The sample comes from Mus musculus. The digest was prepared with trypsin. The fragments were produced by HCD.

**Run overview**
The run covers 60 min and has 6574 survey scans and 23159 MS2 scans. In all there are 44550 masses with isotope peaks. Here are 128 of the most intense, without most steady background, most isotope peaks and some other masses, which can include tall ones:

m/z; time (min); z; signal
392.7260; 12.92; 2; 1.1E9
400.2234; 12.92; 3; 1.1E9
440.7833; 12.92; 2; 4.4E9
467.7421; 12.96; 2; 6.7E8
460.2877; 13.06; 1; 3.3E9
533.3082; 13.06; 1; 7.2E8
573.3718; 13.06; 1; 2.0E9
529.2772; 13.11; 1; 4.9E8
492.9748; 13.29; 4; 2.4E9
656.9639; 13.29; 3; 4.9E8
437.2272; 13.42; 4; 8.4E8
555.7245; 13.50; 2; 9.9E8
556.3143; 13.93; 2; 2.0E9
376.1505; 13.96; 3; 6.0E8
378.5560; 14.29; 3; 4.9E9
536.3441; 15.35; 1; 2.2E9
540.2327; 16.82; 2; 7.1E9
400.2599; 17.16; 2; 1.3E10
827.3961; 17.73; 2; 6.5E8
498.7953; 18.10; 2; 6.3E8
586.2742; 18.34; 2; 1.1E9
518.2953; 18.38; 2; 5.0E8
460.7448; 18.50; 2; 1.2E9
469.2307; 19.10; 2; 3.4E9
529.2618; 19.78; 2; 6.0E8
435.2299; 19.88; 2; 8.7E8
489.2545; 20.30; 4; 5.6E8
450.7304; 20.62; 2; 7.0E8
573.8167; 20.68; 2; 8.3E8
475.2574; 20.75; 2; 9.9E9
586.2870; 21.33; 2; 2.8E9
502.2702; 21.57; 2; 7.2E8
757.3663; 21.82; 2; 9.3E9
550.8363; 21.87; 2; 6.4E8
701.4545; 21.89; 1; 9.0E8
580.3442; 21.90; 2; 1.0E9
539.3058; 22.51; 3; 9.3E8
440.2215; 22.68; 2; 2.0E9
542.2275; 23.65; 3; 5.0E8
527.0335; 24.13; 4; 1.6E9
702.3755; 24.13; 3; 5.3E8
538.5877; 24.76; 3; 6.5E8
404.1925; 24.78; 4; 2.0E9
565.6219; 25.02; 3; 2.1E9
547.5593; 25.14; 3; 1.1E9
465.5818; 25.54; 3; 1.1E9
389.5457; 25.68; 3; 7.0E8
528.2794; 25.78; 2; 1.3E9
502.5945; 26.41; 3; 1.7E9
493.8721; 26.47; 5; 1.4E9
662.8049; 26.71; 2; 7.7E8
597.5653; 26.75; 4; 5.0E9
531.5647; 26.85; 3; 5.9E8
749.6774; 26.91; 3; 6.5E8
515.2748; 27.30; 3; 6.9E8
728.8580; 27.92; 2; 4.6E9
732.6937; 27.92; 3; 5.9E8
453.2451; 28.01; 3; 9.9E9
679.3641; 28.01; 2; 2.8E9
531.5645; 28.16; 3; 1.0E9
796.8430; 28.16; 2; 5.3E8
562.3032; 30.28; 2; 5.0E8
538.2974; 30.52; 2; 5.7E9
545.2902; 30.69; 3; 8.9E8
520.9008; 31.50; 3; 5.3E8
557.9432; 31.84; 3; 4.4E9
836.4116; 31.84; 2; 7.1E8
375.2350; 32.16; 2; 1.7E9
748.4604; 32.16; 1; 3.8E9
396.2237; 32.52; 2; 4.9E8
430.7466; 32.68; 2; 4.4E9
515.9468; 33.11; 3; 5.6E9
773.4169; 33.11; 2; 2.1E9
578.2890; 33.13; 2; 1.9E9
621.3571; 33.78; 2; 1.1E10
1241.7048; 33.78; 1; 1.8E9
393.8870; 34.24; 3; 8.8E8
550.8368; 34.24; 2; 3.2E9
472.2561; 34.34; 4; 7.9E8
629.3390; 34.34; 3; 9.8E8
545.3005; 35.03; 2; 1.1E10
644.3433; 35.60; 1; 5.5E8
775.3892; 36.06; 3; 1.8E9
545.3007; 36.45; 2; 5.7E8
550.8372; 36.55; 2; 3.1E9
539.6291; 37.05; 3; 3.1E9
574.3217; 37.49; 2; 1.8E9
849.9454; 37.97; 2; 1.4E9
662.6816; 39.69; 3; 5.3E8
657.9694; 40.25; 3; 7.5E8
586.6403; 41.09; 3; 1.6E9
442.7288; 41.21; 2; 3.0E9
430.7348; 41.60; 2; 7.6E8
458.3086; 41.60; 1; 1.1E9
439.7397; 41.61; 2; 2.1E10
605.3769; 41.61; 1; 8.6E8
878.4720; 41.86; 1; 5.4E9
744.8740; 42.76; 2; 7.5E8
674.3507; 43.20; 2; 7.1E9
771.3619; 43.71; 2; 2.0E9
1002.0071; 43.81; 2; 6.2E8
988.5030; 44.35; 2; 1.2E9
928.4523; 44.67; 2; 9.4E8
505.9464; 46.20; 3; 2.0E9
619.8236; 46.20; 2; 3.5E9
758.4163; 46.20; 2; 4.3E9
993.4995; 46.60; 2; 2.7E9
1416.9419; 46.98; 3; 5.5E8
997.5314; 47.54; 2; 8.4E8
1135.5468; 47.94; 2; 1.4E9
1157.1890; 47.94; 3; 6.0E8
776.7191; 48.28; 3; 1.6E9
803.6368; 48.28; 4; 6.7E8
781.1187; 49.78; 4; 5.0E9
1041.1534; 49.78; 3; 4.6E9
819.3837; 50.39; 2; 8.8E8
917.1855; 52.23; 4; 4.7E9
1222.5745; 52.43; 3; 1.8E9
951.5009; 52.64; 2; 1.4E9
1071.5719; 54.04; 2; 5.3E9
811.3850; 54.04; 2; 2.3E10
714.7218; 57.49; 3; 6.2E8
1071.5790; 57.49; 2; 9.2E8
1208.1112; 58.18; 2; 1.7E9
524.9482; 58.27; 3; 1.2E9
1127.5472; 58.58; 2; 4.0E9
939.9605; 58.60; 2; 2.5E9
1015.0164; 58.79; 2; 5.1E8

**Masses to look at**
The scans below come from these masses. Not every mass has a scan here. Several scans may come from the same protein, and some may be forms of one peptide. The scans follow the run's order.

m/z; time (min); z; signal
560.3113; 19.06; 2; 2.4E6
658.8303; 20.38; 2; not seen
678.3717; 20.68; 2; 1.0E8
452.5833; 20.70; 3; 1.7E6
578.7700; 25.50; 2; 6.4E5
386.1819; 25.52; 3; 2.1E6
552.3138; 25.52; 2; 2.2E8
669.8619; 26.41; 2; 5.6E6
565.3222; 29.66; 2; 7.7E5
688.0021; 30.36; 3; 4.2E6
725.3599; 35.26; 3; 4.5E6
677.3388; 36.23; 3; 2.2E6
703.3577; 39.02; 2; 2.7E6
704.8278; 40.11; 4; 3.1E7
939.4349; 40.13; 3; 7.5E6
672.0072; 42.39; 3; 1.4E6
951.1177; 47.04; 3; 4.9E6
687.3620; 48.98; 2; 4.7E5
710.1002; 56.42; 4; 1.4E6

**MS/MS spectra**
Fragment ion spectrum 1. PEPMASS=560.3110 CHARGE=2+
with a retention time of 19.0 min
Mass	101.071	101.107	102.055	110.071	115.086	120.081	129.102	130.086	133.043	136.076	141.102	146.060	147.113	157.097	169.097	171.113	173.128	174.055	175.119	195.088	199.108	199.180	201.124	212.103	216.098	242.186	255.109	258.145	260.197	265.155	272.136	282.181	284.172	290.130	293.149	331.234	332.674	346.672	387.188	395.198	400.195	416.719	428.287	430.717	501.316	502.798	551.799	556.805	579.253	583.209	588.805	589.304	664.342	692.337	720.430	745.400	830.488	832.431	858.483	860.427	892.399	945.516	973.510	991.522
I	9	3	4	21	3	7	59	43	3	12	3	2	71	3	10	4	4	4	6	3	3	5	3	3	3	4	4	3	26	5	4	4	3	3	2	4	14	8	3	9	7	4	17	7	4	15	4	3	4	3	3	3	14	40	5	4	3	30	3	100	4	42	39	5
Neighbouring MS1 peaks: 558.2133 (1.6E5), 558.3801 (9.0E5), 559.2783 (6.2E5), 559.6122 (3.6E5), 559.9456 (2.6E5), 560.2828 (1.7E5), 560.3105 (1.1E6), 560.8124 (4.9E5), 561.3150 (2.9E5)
Annotated peaks: none
Candidates: unidentified

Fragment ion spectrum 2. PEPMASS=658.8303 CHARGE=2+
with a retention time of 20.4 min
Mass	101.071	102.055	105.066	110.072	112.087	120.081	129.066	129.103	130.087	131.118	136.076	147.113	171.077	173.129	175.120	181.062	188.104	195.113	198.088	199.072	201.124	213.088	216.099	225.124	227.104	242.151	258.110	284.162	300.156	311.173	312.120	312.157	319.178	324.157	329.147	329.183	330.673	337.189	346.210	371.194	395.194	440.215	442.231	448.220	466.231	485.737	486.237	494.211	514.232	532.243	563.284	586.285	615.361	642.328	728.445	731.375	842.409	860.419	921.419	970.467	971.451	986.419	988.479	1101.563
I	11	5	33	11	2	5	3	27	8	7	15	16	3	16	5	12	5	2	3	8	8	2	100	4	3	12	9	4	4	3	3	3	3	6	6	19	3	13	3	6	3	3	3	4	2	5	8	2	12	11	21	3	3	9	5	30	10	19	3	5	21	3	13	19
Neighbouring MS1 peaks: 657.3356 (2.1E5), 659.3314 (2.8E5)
Annotated peaks: 147.113 is y1 +K | 337.189 is y2 +W(kyn) | 466.231 is y3 +E | 563.284 is y4 +P | 330.673 is y5²⁺ +P | 731.375 is y6 +A | 860.419 is y7 +E | 988.479 is y8 +Q | 1101.563 is y9 +L | 216.099 is b2 +SQ | 329.183 is b3 +L | 586.285 is b5 +QE | 129.103 is y1-H2O | 130.087 is y1-NH3 | 319.178 is y2-H2O | 448.220 is y3-H2O | 642.328 is y5-H2O | 842.409 is y7-H2O | 970.467 is y8-H2O | 971.451 is y8-NH3 | 485.737 is y8-H2O²⁺ | 198.088 is b2-H2O | 199.072 is b2-NH3 | 311.173 is b3-H2O | 312.157 is b3-NH3 | 440.215 is b4-NH3 | 188.104 is a2 | 195.113 is internal-PP | 227.104 is internal-PE | 242.151 is internal-QL | 258.110 is internal-QE | 324.157 is internal-PPE | 329.147 is internal-QEA | 371.194 is internal-LQE | 395.194 is internal-EAPP | 442.231 is internal-LQEA | 514.232 is internal-PPEW(kyn) | 101.071 is immonium Q | 102.055 is immonium E
Candidates:
- SQLQEAPPEW(kyn)K - strong
Protein: Fibrinogen alpha chain (Fga, E9PV24)

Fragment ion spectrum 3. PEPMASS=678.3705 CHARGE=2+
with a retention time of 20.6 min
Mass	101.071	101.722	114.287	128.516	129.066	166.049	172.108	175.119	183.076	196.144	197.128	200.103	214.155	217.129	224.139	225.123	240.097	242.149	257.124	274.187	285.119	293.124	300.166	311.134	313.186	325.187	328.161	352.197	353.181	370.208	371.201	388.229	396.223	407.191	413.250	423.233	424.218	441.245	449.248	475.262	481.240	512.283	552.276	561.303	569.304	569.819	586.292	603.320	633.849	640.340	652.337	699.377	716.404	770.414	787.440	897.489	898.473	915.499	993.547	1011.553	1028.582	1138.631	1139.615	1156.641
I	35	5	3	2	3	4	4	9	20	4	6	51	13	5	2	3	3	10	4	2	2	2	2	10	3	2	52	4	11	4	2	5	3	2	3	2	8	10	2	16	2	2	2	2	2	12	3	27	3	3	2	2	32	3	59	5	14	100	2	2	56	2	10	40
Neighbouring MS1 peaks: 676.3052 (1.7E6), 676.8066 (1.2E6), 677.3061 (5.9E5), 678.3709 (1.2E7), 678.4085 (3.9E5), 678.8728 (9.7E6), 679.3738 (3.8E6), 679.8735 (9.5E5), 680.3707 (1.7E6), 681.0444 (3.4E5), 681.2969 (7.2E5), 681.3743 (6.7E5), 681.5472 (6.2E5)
Annotated peaks: 175.119 is y1 +R | 274.187 is y2 +V | 388.229 is y3 +N | 475.262 is y4 +S | 603.320 is y5 +Q | 716.404 is y6 +L | 787.440 is y7 +A | 915.499 is y8 +Q | 1028.582 is y9 +I | 1156.641 is y10 +Q | 200.103 is b2 +AQ | 328.161 is b3 +Q | 441.245 is b4 +I | 569.304 is b5 +Q | 640.340 is b6 +A | 371.201 is y3-NH3 | 586.292 is y5-NH3 | 699.377 is y6-NH3 | 770.414 is y7-NH3 | 897.489 is y8-H2O | 898.473 is y8-NH3 | 449.248 is y8-H2O²⁺ | 1011.553 is y9-NH3 | 1138.631 is y10-H2O | 1139.615 is y10-NH3 | 569.819 is y10-H2O²⁺ | 633.849 is y11-H2O²⁺ | 183.076 is b2-NH3 | 311.134 is b3-NH3 | 423.233 is b4-H2O | 424.218 is b4-NH3 | 552.276 is b5-NH3 | 172.108 is a2 | 300.166 is a3 | 413.250 is a4 | 214.155 is internal-QI-CO | 242.149 is internal-QI | 257.124 is internal-QQ | 313.186 is internal-IQA | 370.208 is internal-QQI | 101.071 is immonium Q
Candidates:
- AQQIQALQSNVR - very strong
Protein: Fibrinogen alpha chain (Fga, E9PV24)

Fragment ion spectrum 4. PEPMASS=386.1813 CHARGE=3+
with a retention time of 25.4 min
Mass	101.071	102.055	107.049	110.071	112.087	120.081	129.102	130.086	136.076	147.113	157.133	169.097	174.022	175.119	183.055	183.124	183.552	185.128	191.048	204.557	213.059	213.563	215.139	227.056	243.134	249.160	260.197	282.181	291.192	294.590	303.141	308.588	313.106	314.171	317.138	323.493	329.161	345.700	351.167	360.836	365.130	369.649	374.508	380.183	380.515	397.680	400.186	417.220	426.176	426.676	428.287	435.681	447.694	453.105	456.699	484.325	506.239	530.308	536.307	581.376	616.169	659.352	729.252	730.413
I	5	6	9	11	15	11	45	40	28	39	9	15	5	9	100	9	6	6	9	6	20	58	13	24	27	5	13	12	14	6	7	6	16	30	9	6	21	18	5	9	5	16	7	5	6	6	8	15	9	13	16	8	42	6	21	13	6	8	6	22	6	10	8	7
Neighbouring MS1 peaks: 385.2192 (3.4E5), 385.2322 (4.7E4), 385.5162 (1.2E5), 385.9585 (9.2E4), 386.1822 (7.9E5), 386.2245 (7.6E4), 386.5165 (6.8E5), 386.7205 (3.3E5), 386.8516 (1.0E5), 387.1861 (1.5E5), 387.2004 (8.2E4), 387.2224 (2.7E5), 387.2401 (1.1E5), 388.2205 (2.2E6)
Annotated peaks: 147.113 is y1 +K | 260.197 is y2 +L | 428.287 is y4 +PA | 453.105 is b3 +D(fe)RQ | 227.056 is b3²⁺ | 616.169 is b4 +Y | 308.588 is b4²⁺ | 729.252 is b5 +L | 365.130 is b5²⁺ | 129.102 is y1-H2O | 130.086 is y1-NH3 | 380.183 is precursor-H2O³⁺ | 282.181 is internal-LPA | 101.071 is immonium Q | 112.087 is immonium R-NH3 | 136.076 is immonium Y | 380.515 is precursor-H2O³⁺ 13C
Candidates:
- DRQYLPALK + an iron(III) ion in place of three protons (+52.911 Da) (site open) - strong
Protein: Fibrinogen alpha chain (Fga, E9PV24)

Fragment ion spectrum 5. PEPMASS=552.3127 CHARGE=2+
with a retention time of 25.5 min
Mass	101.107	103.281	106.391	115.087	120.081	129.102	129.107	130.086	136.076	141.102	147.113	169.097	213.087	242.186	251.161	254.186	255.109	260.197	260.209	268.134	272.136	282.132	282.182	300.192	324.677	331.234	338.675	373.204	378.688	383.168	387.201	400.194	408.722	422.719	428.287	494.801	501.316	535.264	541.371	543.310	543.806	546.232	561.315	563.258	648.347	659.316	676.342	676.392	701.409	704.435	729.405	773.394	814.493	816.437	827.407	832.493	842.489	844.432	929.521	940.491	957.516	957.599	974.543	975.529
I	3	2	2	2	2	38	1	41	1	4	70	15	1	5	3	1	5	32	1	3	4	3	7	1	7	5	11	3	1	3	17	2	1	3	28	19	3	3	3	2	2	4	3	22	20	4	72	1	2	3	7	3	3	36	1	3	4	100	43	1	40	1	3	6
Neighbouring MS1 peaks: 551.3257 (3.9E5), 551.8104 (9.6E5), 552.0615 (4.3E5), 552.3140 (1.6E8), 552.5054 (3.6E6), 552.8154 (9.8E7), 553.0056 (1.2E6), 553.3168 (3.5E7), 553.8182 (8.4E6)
Compared with scan 4, the neutral mass is about 52.91 Da lighter. The peaks in common include scan 4's y1, y2 and y4. Moved by the same mass, divided by the ion's charge: scan 4's b3 to 400.194, b4 to 563.258, b4²⁺ to 282.132, b5 to 676.342, b5²⁺ to 338.675.
Annotated peaks: 147.113 is y1 +K | 260.197 is y2 +L | 331.234 is y3 +A | 428.287 is y4 +P | 541.371 is y5 +L | 704.435 is y6 +Y | 832.493 is y7 +Q | 494.801 is y8²⁺ +R | 272.136 is b2 +DR | 400.194 is b3 +Q | 563.258 is b4 +Y | 282.132 is b4²⁺ | 676.342 is b5 +L | 338.675 is b5²⁺ | 773.394 is b6 +P | 387.201 is b6²⁺ | 844.432 is b7 +A | 422.719 is b7²⁺ | 957.516 is b8 +L | 129.102 is y1-H2O | 130.086 is y1-NH3 | 242.186 is y2-H2O | 255.109 is b2-NH3 | 383.168 is b3-NH3 | 546.232 is b4-NH3 | 659.316 is b5-NH3 | 378.688 is b6-NH3²⁺ | 827.407 is b7-NH3 | 940.491 is b8-NH3 | 535.264 is a4 | 648.347 is a5 | 816.437 is a7 | 929.521 is a8 | 543.310 is precursor-H2O²⁺ | 543.806 is precursor-NH3²⁺ | 141.102 is internal-PA-CO | 169.097 is internal-PA | 282.182 is internal-LPA | 561.315 is internal-RQYL | 101.107 is immonium K | 136.076 is immonium Y
Candidates:
- DRQYLPALK - very strong
Protein: Fibrinogen alpha chain (Fga, E9PV24)

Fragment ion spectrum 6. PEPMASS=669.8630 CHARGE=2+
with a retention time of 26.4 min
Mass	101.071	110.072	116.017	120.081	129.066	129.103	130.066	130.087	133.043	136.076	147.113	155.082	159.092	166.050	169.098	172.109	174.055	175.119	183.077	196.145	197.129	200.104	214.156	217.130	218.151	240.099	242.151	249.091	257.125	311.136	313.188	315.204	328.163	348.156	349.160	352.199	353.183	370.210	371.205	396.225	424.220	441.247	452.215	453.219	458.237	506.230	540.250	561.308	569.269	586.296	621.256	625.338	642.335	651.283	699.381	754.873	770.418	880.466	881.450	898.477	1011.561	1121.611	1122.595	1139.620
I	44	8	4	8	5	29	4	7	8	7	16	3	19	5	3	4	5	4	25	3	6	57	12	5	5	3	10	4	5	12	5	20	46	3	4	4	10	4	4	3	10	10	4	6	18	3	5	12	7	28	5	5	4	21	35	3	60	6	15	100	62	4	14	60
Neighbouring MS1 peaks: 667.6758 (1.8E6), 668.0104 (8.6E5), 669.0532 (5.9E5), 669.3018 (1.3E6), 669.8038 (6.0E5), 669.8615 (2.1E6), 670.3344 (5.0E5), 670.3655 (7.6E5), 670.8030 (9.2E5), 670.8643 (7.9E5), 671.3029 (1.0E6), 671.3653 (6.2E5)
Compared with scan 3, this peptide measures about 17.01 Da lighter. Recurring here: scan 3's b2, b3, b4 and y1. Shifted by that mass: that scan's y3 to 371.205, y4 to 458.237, y5 to 586.296, y6 to 699.381, y7 to 770.418.
Annotated peaks: 175.119 is y1 +R | 371.205 is y3 +N(-nh3)V | 458.237 is y4 +S | 586.296 is y5 +Q | 699.381 is y6 +L | 770.418 is y7 +A | 898.477 is y8 +Q | 1011.561 is y9 +I | 1139.620 is y10 +Q | 200.104 is b2 +AQ | 328.163 is b3 +Q | 441.247 is b4 +I | 569.269 is y5-NH3 | 880.466 is y8-H2O | 881.450 is y8-NH3 | 1121.611 is y10-H2O | 1122.595 is y10-NH3 | 561.308 is y10-H2O²⁺ | 625.338 is y11-H2O²⁺ | 183.077 is b2-NH3 | 311.136 is b3-NH3 | 424.220 is b4-NH3 | 172.109 is a2 | 214.156 is internal-QI-CO | 242.151 is internal-QI | 257.125 is internal-QQ | 313.188 is internal-IQA | 370.210 is internal-QQI | 101.071 is immonium Q
Candidates:
- AQQIQALQSN(-nh3)VR - moderate
Protein: Fibrinogen alpha chain (Fga, E9PV24), if the peptide is right

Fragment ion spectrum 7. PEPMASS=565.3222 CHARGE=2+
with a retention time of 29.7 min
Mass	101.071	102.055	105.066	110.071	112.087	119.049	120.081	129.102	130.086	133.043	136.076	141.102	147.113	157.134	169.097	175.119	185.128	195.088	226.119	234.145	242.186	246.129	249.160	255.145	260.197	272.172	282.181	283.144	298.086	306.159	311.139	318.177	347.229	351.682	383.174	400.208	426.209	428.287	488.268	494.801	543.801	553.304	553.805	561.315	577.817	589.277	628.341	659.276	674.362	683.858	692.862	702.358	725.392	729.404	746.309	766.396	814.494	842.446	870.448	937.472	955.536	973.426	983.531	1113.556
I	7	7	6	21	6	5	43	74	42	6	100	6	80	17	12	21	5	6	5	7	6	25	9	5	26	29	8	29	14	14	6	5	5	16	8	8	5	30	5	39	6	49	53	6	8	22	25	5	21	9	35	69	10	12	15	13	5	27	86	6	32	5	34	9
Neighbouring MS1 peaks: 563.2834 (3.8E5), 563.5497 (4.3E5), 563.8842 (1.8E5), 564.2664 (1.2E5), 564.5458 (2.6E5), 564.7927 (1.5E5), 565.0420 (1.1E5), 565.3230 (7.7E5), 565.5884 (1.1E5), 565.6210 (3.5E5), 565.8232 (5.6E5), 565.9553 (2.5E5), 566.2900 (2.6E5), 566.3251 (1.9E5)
Relative to scan 5, this peptide measures about 26.02 Da heavier. Shared peaks include scan 5's y1, y2, y4 and y8²⁺. Shifted by that mass, divided by the ion's charge: scan 5's b3 to 426.209, b4 to 589.277, b5 to 702.358, b5²⁺ to 351.682, b6²⁺ to 400.208.
Annotated peaks: 147.113 is y1 +K | 260.197 is y2 +L | 428.287 is y4 +PA | 494.801 is y8²⁺ | 426.209 is b3 +(+26)-DRQ | 589.277 is b4 +Y | 702.358 is b5 +L | 351.682 is b5²⁺ | 400.208 is b6²⁺ +P | 870.448 is b7 +A | 983.531 is b8 +L | 129.102 is y1-H2O | 130.086 is y1-NH3 | 242.186 is y2-H2O | 674.362 is a5 | 842.446 is a7 | 955.536 is a8 | 141.102 is internal-PA-CO | 157.134 is internal-AL-CO | 169.097 is internal-PA | 185.128 is internal-AL | 282.181 is internal-LPA | 561.315 is internal-RQYL | 101.071 is immonium Q | 112.087 is immonium R-NH3 | 136.076 is immonium Y
Candidates:
- (+26)-DRQYLPALK - weak
Protein: Fibrinogen alpha chain (Fga, E9PV24), if the peptide is right

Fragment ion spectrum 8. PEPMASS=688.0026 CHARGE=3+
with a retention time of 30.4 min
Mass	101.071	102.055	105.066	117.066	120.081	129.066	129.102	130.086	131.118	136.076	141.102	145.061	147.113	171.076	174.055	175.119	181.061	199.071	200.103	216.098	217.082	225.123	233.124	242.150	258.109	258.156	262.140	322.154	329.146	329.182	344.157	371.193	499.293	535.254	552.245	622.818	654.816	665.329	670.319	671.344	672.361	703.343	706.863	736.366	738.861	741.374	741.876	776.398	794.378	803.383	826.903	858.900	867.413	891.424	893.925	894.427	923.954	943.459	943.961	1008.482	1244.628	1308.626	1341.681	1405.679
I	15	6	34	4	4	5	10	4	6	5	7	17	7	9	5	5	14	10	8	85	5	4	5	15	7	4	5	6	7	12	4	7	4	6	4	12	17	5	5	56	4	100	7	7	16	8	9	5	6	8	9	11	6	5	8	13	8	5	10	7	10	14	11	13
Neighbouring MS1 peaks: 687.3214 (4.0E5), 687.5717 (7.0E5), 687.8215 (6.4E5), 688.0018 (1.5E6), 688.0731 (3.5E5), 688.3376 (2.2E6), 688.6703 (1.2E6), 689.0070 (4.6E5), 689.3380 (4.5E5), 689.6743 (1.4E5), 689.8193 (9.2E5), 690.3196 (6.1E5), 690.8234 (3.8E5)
Against scan 2, the neutral mass is about 745.34 Da heavier. Shared peaks include that scan's b2 and b3. Moved by the same mass, divided by the ion's charge: scan 2's y4 to 1308.626 (y10 here), y5²⁺ to 703.343 (y11²⁺ here).
Annotated peaks: 175.119 is y1 +R | 322.154 is y2 +M(ox) | 552.245 is y4 +TE | 665.329 is y5 +L | 736.366 is y6 +A | 1308.626 is y10 | 654.816 is y10²⁺ | 1405.679 is y11 +P | 703.343 is y11²⁺ | 738.861 is y12²⁺ +A | 803.383 is y13²⁺ +E | 867.413 is y14²⁺ +Q | 923.954 is y15²⁺ +L | 216.098 is b2 +SQ | 329.182 is b3 +L | 258.156 is y2-CH4SO | 1244.628 is y10-CH4SO | 622.818 is y10-CH4SO²⁺ | 1341.681 is y11-CH4SO | 671.344 is y11-CH4SO²⁺ | 706.863 is y12-CH4SO²⁺ | 794.378 is y13-H2O²⁺ | 858.900 is y14-NH3²⁺ | 199.071 is b2-NH3 | 242.150 is internal-QL | 258.109 is internal-QE | 329.146 is internal-QEA | 371.193 is internal-LQE | 670.319 is internal-PPEW(diox)K | 101.071 is immonium Q | 102.055 is immonium E
Candidates:
- SQLQEAPPEW(diox)KALTEM(ox)R - strong
Protein: Fibrinogen alpha chain (Fga, E9PV24)

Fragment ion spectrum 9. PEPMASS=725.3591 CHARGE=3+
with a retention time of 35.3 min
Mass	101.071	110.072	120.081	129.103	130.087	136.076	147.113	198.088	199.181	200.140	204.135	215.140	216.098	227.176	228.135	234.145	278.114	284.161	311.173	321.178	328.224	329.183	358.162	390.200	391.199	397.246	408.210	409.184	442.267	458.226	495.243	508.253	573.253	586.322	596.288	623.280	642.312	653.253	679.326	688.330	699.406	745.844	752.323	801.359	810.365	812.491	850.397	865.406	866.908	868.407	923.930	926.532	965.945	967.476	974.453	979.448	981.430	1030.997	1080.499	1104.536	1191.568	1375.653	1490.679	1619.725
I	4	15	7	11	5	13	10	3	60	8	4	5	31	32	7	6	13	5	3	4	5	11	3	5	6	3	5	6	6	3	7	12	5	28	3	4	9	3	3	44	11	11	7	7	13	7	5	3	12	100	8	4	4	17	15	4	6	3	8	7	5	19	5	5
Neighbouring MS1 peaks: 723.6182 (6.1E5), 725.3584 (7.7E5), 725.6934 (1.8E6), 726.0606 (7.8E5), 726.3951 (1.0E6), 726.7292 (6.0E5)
Annotated peaks: 147.113 is y1 +K | 234.145 is y2 +S | 321.178 is y3 +S | 408.210 is y4 +S | 495.243 is y5 +S | 642.312 is y6 +F | 868.407 is y8 +PE | 967.476 is y9 +V | 1104.536 is y10 +H | 1191.568 is y11 +S | 596.288 is y11²⁺ | 1375.653 is y13 +PS | 688.330 is y13²⁺ | 1490.679 is y14 +D | 745.844 is y14²⁺ | 1619.725 is y15 +E | 810.365 is y15²⁺ | 866.908 is y16²⁺ +I | 923.930 is y17²⁺ +N | 974.453 is y18²⁺ +T | 1030.997 is y19²⁺ +L | 227.176 is b2 +IL | 328.224 is b3 +T | 442.267 is b4 +N | 129.103 is y1-H2O | 130.087 is y1-NH3 | 390.200 is y4-H2O | 850.397 is y8-H2O | 679.326 is y13-H2O²⁺ | 801.359 is y15-H2O²⁺ | 965.945 is y18-NH3²⁺ | 199.181 is a2 | 198.088 is internal-TN-H2O | 200.140 is internal-NI-CO | 215.140 is internal-LT | 216.098 is internal-TN | 228.135 is internal-NI | 311.173 is internal-LTN-H2O | 329.183 is internal-LTN | 358.162 is internal-IED | 409.184 is internal-PSSH | 458.226 is internal-TNIE | 508.253 is internal-PSSHV | 110.072 is immonium H | 120.081 is immonium F
Candidates:
- ILTNIEDPSSHVPEFSSSSK - very strong
Protein: Fibrinogen alpha chain (Fga, E9PV24)

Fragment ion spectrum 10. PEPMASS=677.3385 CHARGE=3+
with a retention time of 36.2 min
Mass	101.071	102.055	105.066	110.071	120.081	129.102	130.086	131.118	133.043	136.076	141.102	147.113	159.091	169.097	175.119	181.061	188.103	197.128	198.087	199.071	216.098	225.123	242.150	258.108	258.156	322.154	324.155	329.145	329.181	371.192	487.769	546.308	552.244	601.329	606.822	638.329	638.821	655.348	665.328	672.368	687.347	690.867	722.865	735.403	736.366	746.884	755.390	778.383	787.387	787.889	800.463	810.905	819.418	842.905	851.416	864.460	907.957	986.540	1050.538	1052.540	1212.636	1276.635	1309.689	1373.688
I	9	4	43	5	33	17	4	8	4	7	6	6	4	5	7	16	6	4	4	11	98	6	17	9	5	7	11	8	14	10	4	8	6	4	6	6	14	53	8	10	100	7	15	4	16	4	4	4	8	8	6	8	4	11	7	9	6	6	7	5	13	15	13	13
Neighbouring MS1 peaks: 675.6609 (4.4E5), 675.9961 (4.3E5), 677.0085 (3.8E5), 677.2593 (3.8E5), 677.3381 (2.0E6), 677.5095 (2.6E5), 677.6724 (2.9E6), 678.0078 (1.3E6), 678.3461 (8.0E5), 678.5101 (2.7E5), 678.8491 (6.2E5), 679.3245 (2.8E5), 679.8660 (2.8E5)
Relative to scan 8, this peptide measures about 31.99 Da lighter. Recurring here: that scan's b2, b3, y1, y2, y4, y5 and y6. Shifted by that mass, divided by the ion's charge: scan 8's y10 to 1276.635, y10²⁺ to 638.821, y11 to 1373.688, y11²⁺ to 687.347, y12²⁺ to 722.865.
Annotated peaks: 175.119 is y1 +R | 322.154 is y2 +M(ox) | 552.244 is y4 +TE | 665.328 is y5 +L | 736.366 is y6 +A | 864.460 is y7 +K | 1050.538 is y8 +W | 1276.635 is y10 +PE | 638.821 is y10²⁺ | 1373.688 is y11 +P | 687.347 is y11²⁺ | 722.865 is y12²⁺ +A | 787.387 is y13²⁺ +E | 907.957 is y15²⁺ +LQ | 216.098 is b2 +SQ | 329.181 is b3 +L | 258.156 is y2-CH4SO | 601.329 is y5-CH4SO | 672.368 is y6-CH4SO | 800.463 is y7-CH4SO | 986.540 is y8-CH4SO | 1212.636 is y10-CH4SO | 606.822 is y10-CH4SO²⁺ | 1309.689 is y11-CH4SO | 655.348 is y11-CH4SO²⁺ | 690.867 is y12-CH4SO²⁺ | 755.390 is y13-CH4SO²⁺ | 778.383 is y13-H2O²⁺ | 842.905 is y14-NH3²⁺ | 198.087 is b2-H2O | 199.071 is b2-NH3 | 188.103 is a2 | 141.102 is internal-AP-CO | 169.097 is internal-AP | 242.150 is internal-QL | 258.108 is internal-QE | 324.155 is internal-PPE | 329.145 is internal-QEA | 371.192 is internal-LQE | 638.329 is internal-PPEWK | 101.071 is immonium Q | 102.055 is immonium E | 159.091 is immonium W | 787.889 is y13²⁺ 13C
Candidates:
- SQLQEAPPEWKALTEM(ox)R - very strong
Protein: Fibrinogen alpha chain (Fga, E9PV24)

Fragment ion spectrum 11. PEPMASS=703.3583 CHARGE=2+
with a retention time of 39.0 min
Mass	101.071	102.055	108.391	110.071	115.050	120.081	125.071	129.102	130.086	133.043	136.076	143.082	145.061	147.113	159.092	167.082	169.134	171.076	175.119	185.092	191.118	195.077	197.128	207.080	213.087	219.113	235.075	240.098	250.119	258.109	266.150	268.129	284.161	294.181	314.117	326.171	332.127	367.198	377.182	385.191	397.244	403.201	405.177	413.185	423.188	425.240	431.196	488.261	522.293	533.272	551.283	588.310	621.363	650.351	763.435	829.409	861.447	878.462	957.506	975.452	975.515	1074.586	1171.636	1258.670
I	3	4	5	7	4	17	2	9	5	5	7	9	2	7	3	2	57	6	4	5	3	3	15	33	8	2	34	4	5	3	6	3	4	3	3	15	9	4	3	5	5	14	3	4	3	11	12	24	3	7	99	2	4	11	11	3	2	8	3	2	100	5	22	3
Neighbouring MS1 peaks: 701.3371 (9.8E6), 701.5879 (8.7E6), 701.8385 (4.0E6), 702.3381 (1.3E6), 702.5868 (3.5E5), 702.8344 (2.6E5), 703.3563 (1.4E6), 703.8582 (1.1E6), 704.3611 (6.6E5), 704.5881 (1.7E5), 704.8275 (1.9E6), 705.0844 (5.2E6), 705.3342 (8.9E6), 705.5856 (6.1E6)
Annotated peaks: 147.113 is y1 +K | 294.181 is y2 +F | 551.283 is y5 +P(ox)GS | 650.351 is y6 +V | 763.435 is y7 +L | 878.462 is y8 +D | 975.515 is y9 +P | 488.261 is y9²⁺ | 1074.586 is y10 +V | 1171.636 is y11 +P | 1258.670 is y12 +S | 235.075 is b2 +M(ox)S | 332.127 is b3 +P | 431.196 is b4 +V | 129.102 is y1-H2O | 130.086 is y1-NH3 | 533.272 is y5-H2O | 957.506 is y9-H2O | 171.076 is b2-CH4SO | 268.129 is b3-CH4SO | 314.117 is b3-H2O | 367.198 is b4-CH4SO | 413.185 is b4-H2O | 207.080 is a2 | 403.201 is a4 | 145.061 is internal-GS | 167.082 is internal-SP-H2O | 169.134 is internal-PV-CO | 185.092 is internal-SP | 197.128 is internal-PV | 213.087 is internal-PD | 240.098 is internal-P(ox)GS-H2O | 258.109 is internal-P(ox)GS | 266.150 is internal-SPV-H2O | 284.161 is internal-SPV | 326.171 is internal-PDL | 405.177 is internal-P(ox)GSF | 425.240 is internal-VPDL | 522.293 is internal-PVPDL | 621.363 is internal-PVPDLV | 120.081 is immonium F
Candidates:
- M(ox)SPVPDLVP(ox)GSFK - moderate
Protein: Fibrinogen alpha chain (Fga, E9PV24), if the peptide is right

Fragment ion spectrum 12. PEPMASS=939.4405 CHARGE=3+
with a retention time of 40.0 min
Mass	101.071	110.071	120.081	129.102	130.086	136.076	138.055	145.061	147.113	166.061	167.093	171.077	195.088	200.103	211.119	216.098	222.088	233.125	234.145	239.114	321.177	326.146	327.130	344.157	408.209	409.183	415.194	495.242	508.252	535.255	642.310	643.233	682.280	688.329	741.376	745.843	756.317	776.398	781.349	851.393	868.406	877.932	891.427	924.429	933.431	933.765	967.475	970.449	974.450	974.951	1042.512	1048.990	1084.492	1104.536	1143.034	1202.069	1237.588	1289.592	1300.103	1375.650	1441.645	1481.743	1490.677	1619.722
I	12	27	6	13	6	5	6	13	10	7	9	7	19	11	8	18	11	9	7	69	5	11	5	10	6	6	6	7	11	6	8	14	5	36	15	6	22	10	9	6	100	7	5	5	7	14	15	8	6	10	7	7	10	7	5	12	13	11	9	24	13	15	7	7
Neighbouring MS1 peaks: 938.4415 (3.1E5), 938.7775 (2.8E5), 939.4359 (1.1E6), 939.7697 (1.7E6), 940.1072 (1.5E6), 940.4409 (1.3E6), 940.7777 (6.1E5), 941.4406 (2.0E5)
Compared with scan 9, this peptide measures about 642.24 Da heavier. Recurring here: scan 9's y9, y10, y13, y13²⁺, y14, y14²⁺, y15 and y18²⁺. Shifted by that mass: that scan's b3 to 970.449 (b9 here), b4 to 1084.492 (b10 here).
Annotated peaks: 147.113 is y1 +K | 234.145 is y2 +S | 321.177 is y3 +S | 408.209 is y4 +S | 495.242 is y5 +S | 642.310 is y6 +F | 868.406 is y8 +PE | 967.475 is y9 +V | 1104.536 is y10 +H | 1375.650 is y13 +PSS | 688.329 is y13²⁺ | 1490.677 is y14 +D | 745.843 is y14²⁺ | 1619.722 is y15 +E | 974.450 is y18²⁺ +TNI | 1289.592 is y24²⁺ | 239.114 is b2 +TH | 326.146 is b3 +S | 643.233 is b6 +DSD | 756.317 is b7 +I | 970.449 is b9 +LT | 1084.492 is b10 +N | 1441.645 is b13 +IED | 974.951 is b18²⁺ | 129.102 is y1-H2O | 130.086 is y1-NH3 | 851.393 is b8-H2O | 211.119 is a2 | 933.431 is precursor-H2O³⁺ | 933.765 is precursor-NH3³⁺ | 216.098 is internal-TN | 409.183 is internal-PSSH | 508.252 is internal-PSSHV | 110.071 is immonium H | 120.081 is immonium F
Candidates:
- THSDSDILTNIEDPSSHVPEFSSSSK - strong
Protein: Fibrinogen alpha chain (Fga, E9PV24)

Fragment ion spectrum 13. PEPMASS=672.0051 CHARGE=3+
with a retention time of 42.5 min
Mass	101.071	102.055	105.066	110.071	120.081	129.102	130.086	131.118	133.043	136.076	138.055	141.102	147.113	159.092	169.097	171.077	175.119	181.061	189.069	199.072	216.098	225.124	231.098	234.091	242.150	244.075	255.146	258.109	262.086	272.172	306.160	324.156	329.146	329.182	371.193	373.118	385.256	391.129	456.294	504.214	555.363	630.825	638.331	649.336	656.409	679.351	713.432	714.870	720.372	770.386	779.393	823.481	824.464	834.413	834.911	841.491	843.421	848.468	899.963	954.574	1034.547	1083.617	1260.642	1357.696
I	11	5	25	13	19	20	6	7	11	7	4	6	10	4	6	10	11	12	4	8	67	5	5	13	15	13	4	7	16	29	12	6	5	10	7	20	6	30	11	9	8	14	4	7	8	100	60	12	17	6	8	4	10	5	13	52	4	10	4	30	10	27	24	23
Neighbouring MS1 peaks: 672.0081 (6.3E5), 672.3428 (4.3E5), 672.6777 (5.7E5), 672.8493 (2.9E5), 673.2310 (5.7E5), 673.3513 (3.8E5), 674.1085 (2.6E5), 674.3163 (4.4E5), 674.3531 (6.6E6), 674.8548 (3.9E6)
Relative to scan 10, this peptide measures about 16.00 Da lighter. The peaks in common include scan 10's b2, b3 and y1. Shifted by that mass: scan 10's y2 to 306.160, y5 to 649.336, y6 to 720.372, y7 to 848.468, y8 to 1034.547.
Annotated peaks: 175.119 is y1 +R | 306.160 is y2 +M | 649.336 is y5 +LTE | 720.372 is y6 +A | 848.468 is y7 +K | 1034.547 is y8 +W | 1260.642 is y10 +PE | 630.825 is y10²⁺ | 1357.696 is y11 +P | 679.351 is y11²⁺ | 714.870 is y12²⁺ +A | 779.393 is y13²⁺ +E | 843.421 is y14²⁺ +Q | 899.963 is y15²⁺ +L | 216.098 is b2 +SQ | 329.182 is b3 +L | 770.386 is y13-H2O²⁺ | 834.911 is y14-NH3²⁺ | 199.072 is b2-NH3 | 324.156 is internal-PPE | 329.146 is internal-QEA | 371.193 is internal-LQE | 638.331 is internal-PPEWK | 101.071 is immonium Q | 102.055 is immonium E | 159.092 is immonium W
Candidates:
- SQLQEAPPEWKALTEMR - very strong
Protein: Fibrinogen alpha chain (Fga, E9PV24)

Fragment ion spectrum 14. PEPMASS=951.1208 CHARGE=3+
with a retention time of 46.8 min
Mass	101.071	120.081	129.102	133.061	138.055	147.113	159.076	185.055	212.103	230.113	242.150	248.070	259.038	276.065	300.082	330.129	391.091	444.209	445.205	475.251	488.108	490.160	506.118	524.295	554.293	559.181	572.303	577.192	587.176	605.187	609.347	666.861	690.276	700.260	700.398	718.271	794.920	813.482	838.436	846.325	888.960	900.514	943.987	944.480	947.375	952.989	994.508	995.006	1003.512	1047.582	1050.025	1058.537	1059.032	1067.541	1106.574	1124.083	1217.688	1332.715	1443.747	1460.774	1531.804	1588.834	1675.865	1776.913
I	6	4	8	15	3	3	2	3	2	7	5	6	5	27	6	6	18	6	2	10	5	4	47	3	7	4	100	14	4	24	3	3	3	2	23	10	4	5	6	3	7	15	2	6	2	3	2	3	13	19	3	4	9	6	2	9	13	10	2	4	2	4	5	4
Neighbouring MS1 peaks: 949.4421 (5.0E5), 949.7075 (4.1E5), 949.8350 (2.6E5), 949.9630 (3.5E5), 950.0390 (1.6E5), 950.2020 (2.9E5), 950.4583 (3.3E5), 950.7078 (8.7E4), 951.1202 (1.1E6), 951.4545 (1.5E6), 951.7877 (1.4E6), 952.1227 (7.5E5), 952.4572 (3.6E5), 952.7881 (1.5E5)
Annotated peaks: 147.113 is y1 +K | 475.251 is y5 | 572.303 is y6 +P | 700.398 is y7 +K | 813.482 is y8 +I | 900.514 is y9 +S | 1047.582 is y10 +F | 524.295 is y10²⁺ | 1217.688 is y12 +GI | 609.347 is y12²⁺ | 1332.715 is y13 +N(deam) | 666.861 is y13²⁺ | 1460.774 is y14 +Q | 1531.804 is y15 +A | 1588.834 is y16 +G | 794.920 is y16²⁺ | 1675.865 is y17 +S | 838.436 is y17²⁺ | 1776.913 is y18 +T | 888.960 is y18²⁺ | 952.989 is y19²⁺ +Q | 1003.512 is y20²⁺ +T | 1067.541 is y21²⁺ +Q | 1124.083 is y22²⁺ +L | 276.065 is b2 +DC(cam) | 391.091 is b3 +D | 506.118 is b4 +D | 605.187 is b5 +V | 718.271 is b6 +L | 846.325 is b7 +Q | 947.375 is b8 +T | 129.102 is y1-H2O | 554.293 is y6-H2O | 1443.747 is y14-NH3 | 943.987 is y19-H2O²⁺ | 944.480 is y19-NH3²⁺ | 994.508 is y20-H2O²⁺ | 995.006 is y20-NH3²⁺ | 1058.537 is y21-H2O²⁺ | 1059.032 is y21-NH3²⁺ | 488.108 is b4-H2O | 587.176 is b5-H2O | 700.260 is b6-H2O | 248.070 is a2 | 577.192 is a5 | 690.276 is a6 | 212.103 is internal-QT-H2O | 230.113 is internal-QT | 242.150 is internal-LQ | 330.129 is internal-DDV | 490.160 is internal-C(cam)DDV | 101.071 is immonium Q | 120.081 is immonium F
Candidates:
- DC(cam)DDVLQTQTSGAQN(deam)GIFSIKPPGSSK - very strong
Protein: Fibrinogen alpha chain (Fga, E9PV24)

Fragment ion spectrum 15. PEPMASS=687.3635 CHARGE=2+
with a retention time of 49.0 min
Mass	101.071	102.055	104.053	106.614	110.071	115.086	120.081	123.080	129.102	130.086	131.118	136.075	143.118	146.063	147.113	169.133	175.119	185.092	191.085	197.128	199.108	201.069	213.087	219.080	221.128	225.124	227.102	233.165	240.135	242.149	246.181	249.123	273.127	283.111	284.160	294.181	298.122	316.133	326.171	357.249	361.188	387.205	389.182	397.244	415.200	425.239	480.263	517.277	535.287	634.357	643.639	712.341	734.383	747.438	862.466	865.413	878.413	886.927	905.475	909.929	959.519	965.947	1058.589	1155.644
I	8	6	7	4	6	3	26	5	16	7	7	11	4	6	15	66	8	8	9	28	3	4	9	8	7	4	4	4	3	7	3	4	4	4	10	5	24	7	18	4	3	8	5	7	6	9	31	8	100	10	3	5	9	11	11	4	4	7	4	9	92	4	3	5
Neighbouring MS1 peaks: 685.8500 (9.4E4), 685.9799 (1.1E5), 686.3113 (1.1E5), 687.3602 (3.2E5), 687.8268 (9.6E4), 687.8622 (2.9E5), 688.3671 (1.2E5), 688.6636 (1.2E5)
Annotated peaks: 147.113 is y1 +K | 294.181 is y2 +F | 535.287 is y5 +PGS | 634.357 is y6 +V | 747.438 is y7 +L | 862.466 is y8 +D | 959.519 is y9 +P | 480.263 is y9²⁺ | 1058.589 is y10 +V | 1155.644 is y11 +P | 219.080 is b2 +MS | 316.133 is b3 +P | 415.200 is b4 +V | 129.102 is y1-H2O | 130.086 is y1-NH3 | 517.277 is y5-H2O | 201.069 is b2-H2O | 298.122 is b3-H2O | 191.085 is a2 | 387.205 is a4 | 169.133 is internal-PV-CO | 185.092 is internal-SP | 197.128 is internal-PV | 213.087 is internal-PD | 284.160 is internal-SPV | 326.171 is internal-PDL | 389.182 is internal-PGSF | 425.239 is internal-VPDL | 104.053 is immonium M | 120.081 is immonium F
Candidates:
- MSPVPDLVPGSFK - very strong
Protein: Fibrinogen alpha chain (Fga, E9PV24)

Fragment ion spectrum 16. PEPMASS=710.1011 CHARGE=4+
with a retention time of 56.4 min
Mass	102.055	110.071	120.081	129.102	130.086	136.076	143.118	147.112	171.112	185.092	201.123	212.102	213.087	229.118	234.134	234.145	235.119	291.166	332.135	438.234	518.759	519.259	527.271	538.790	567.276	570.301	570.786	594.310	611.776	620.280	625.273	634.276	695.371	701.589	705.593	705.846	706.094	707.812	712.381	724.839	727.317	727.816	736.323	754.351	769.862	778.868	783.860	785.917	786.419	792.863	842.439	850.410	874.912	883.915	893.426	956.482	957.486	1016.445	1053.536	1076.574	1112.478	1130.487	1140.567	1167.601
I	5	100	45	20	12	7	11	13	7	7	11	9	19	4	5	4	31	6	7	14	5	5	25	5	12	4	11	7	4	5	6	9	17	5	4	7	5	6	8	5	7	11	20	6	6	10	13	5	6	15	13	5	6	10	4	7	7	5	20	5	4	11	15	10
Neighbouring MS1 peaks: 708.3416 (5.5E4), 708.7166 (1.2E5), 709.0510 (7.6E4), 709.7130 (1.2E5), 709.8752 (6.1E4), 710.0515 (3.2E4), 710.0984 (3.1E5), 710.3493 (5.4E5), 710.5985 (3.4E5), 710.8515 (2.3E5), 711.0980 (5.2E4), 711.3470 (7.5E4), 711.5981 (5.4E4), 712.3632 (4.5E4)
Annotated peaks: 147.112 is y1 +K | 234.145 is y2 +S | 291.166 is y3 +G | 438.234 is y4 +F | 567.276 is y5 +E | 695.371 is y6 +K | 842.439 is y7 +F | 956.482 is y8 +N | 1053.536 is y9 +P | 527.271 is y9²⁺ | 1140.567 is y10 +S | 570.786 is y10²⁺ | 712.381 is y13²⁺ +GLI | 785.917 is y14²⁺ +F | 235.119 is b2 +HP | 754.351 is b7 | 1016.445 is b9 +FD | 1130.487 is b10 +N | 634.276 is b11²⁺ +H | 707.812 is b12²⁺ +F | 736.323 is b13²⁺ +G | 792.863 is b14²⁺ +L | 129.102 is y1-H2O | 130.086 is y1-NH3 | 518.759 is y9-NH3²⁺ | 332.135 is b3-H2O | 1112.478 is b10-H2O | 625.273 is b11-H2O²⁺ | 727.317 is b13-H2O²⁺ | 783.860 is b14-H2O²⁺ | 883.915 is b16-H2O²⁺ | 705.593 is precursor-H2O⁴⁺ | 705.846 is precursor-NH3⁴⁺ | 143.118 is internal-GL-CO | 171.112 is internal-GL | 185.092 is internal-SP | 201.123 is internal-LS | 212.102 is internal-PN | 213.087 is internal-PD | 229.118 is internal-DL | 519.259 is internal-NFKE | 102.055 is immonium E | 110.071 is immonium H | 120.081 is immonium F | 706.094 is precursor-NH3⁴⁺ 13C | 727.816 is b13-H2O²⁺ 13C | 786.419 is y14²⁺ 13C | 957.486 is y8 13C
Candidates:
- HPDLSGFFDNHFGLISPNFKEFGSK - very strong
Protein: Fibrinogen alpha chain (Fga, E9PV24)

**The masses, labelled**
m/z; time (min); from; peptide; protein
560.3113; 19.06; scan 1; no label; -
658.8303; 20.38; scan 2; SQLQEAPPEW(kyn)K; Fga
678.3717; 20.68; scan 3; AQQIQALQSNVR; Fga
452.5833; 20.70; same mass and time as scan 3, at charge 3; AQQIQALQSNVR; Fga
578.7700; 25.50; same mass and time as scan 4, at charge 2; DRQYLPALK, carrying an iron(III) ion in place of three protons (+52.911 Da) at an undetermined site; Fga
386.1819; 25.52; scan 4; DRQYLPALK plus an iron(III) ion in place of three protons (+52.911 Da), site not determined; Fga
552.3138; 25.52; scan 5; DRQYLPALK; Fga
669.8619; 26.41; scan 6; AQQIQALQSN(-nh3)VR (uncertain); Fga, if the peptide is right
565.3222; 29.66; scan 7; (+26)-DRQYLPALK (uncertain); Fga, if the peptide is right
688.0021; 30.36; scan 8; SQLQEAPPEW(diox)KALTEM(ox)R; Fga
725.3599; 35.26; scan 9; ILTNIEDPSSHVPEFSSSSK; Fga
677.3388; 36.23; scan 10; SQLQEAPPEWKALTEM(ox)R; Fga
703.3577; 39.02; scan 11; M(ox)SPVPDLVP(ox)GSFK (uncertain); Fga, if the peptide is right
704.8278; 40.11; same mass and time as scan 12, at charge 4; THSDSDILTNIEDPSSHVPEFSSSSK; Fga
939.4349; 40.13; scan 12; THSDSDILTNIEDPSSHVPEFSSSSK; Fga
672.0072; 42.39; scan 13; SQLQEAPPEWKALTEMR; Fga
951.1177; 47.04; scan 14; DC(cam)DDVLQTQTSGAQN(deam)GIFSIKPPGSSK; Fga
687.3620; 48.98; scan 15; MSPVPDLVPGSFK; Fga
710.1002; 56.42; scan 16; HPDLSGFFDNHFGLISPNFKEFGSK; Fga

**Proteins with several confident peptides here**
- Scans 2, 3, 4, 5, 8, 9, 10, 12, 13, 14, 15 and 16: 9 peptides of Fibrinogen alpha chain (Fga, E9PV24). These scans cover residues 150-161, 218-256, 461-511 and 554-580 of its 789 residues. Scans 6, 7 and 11 may belong here too.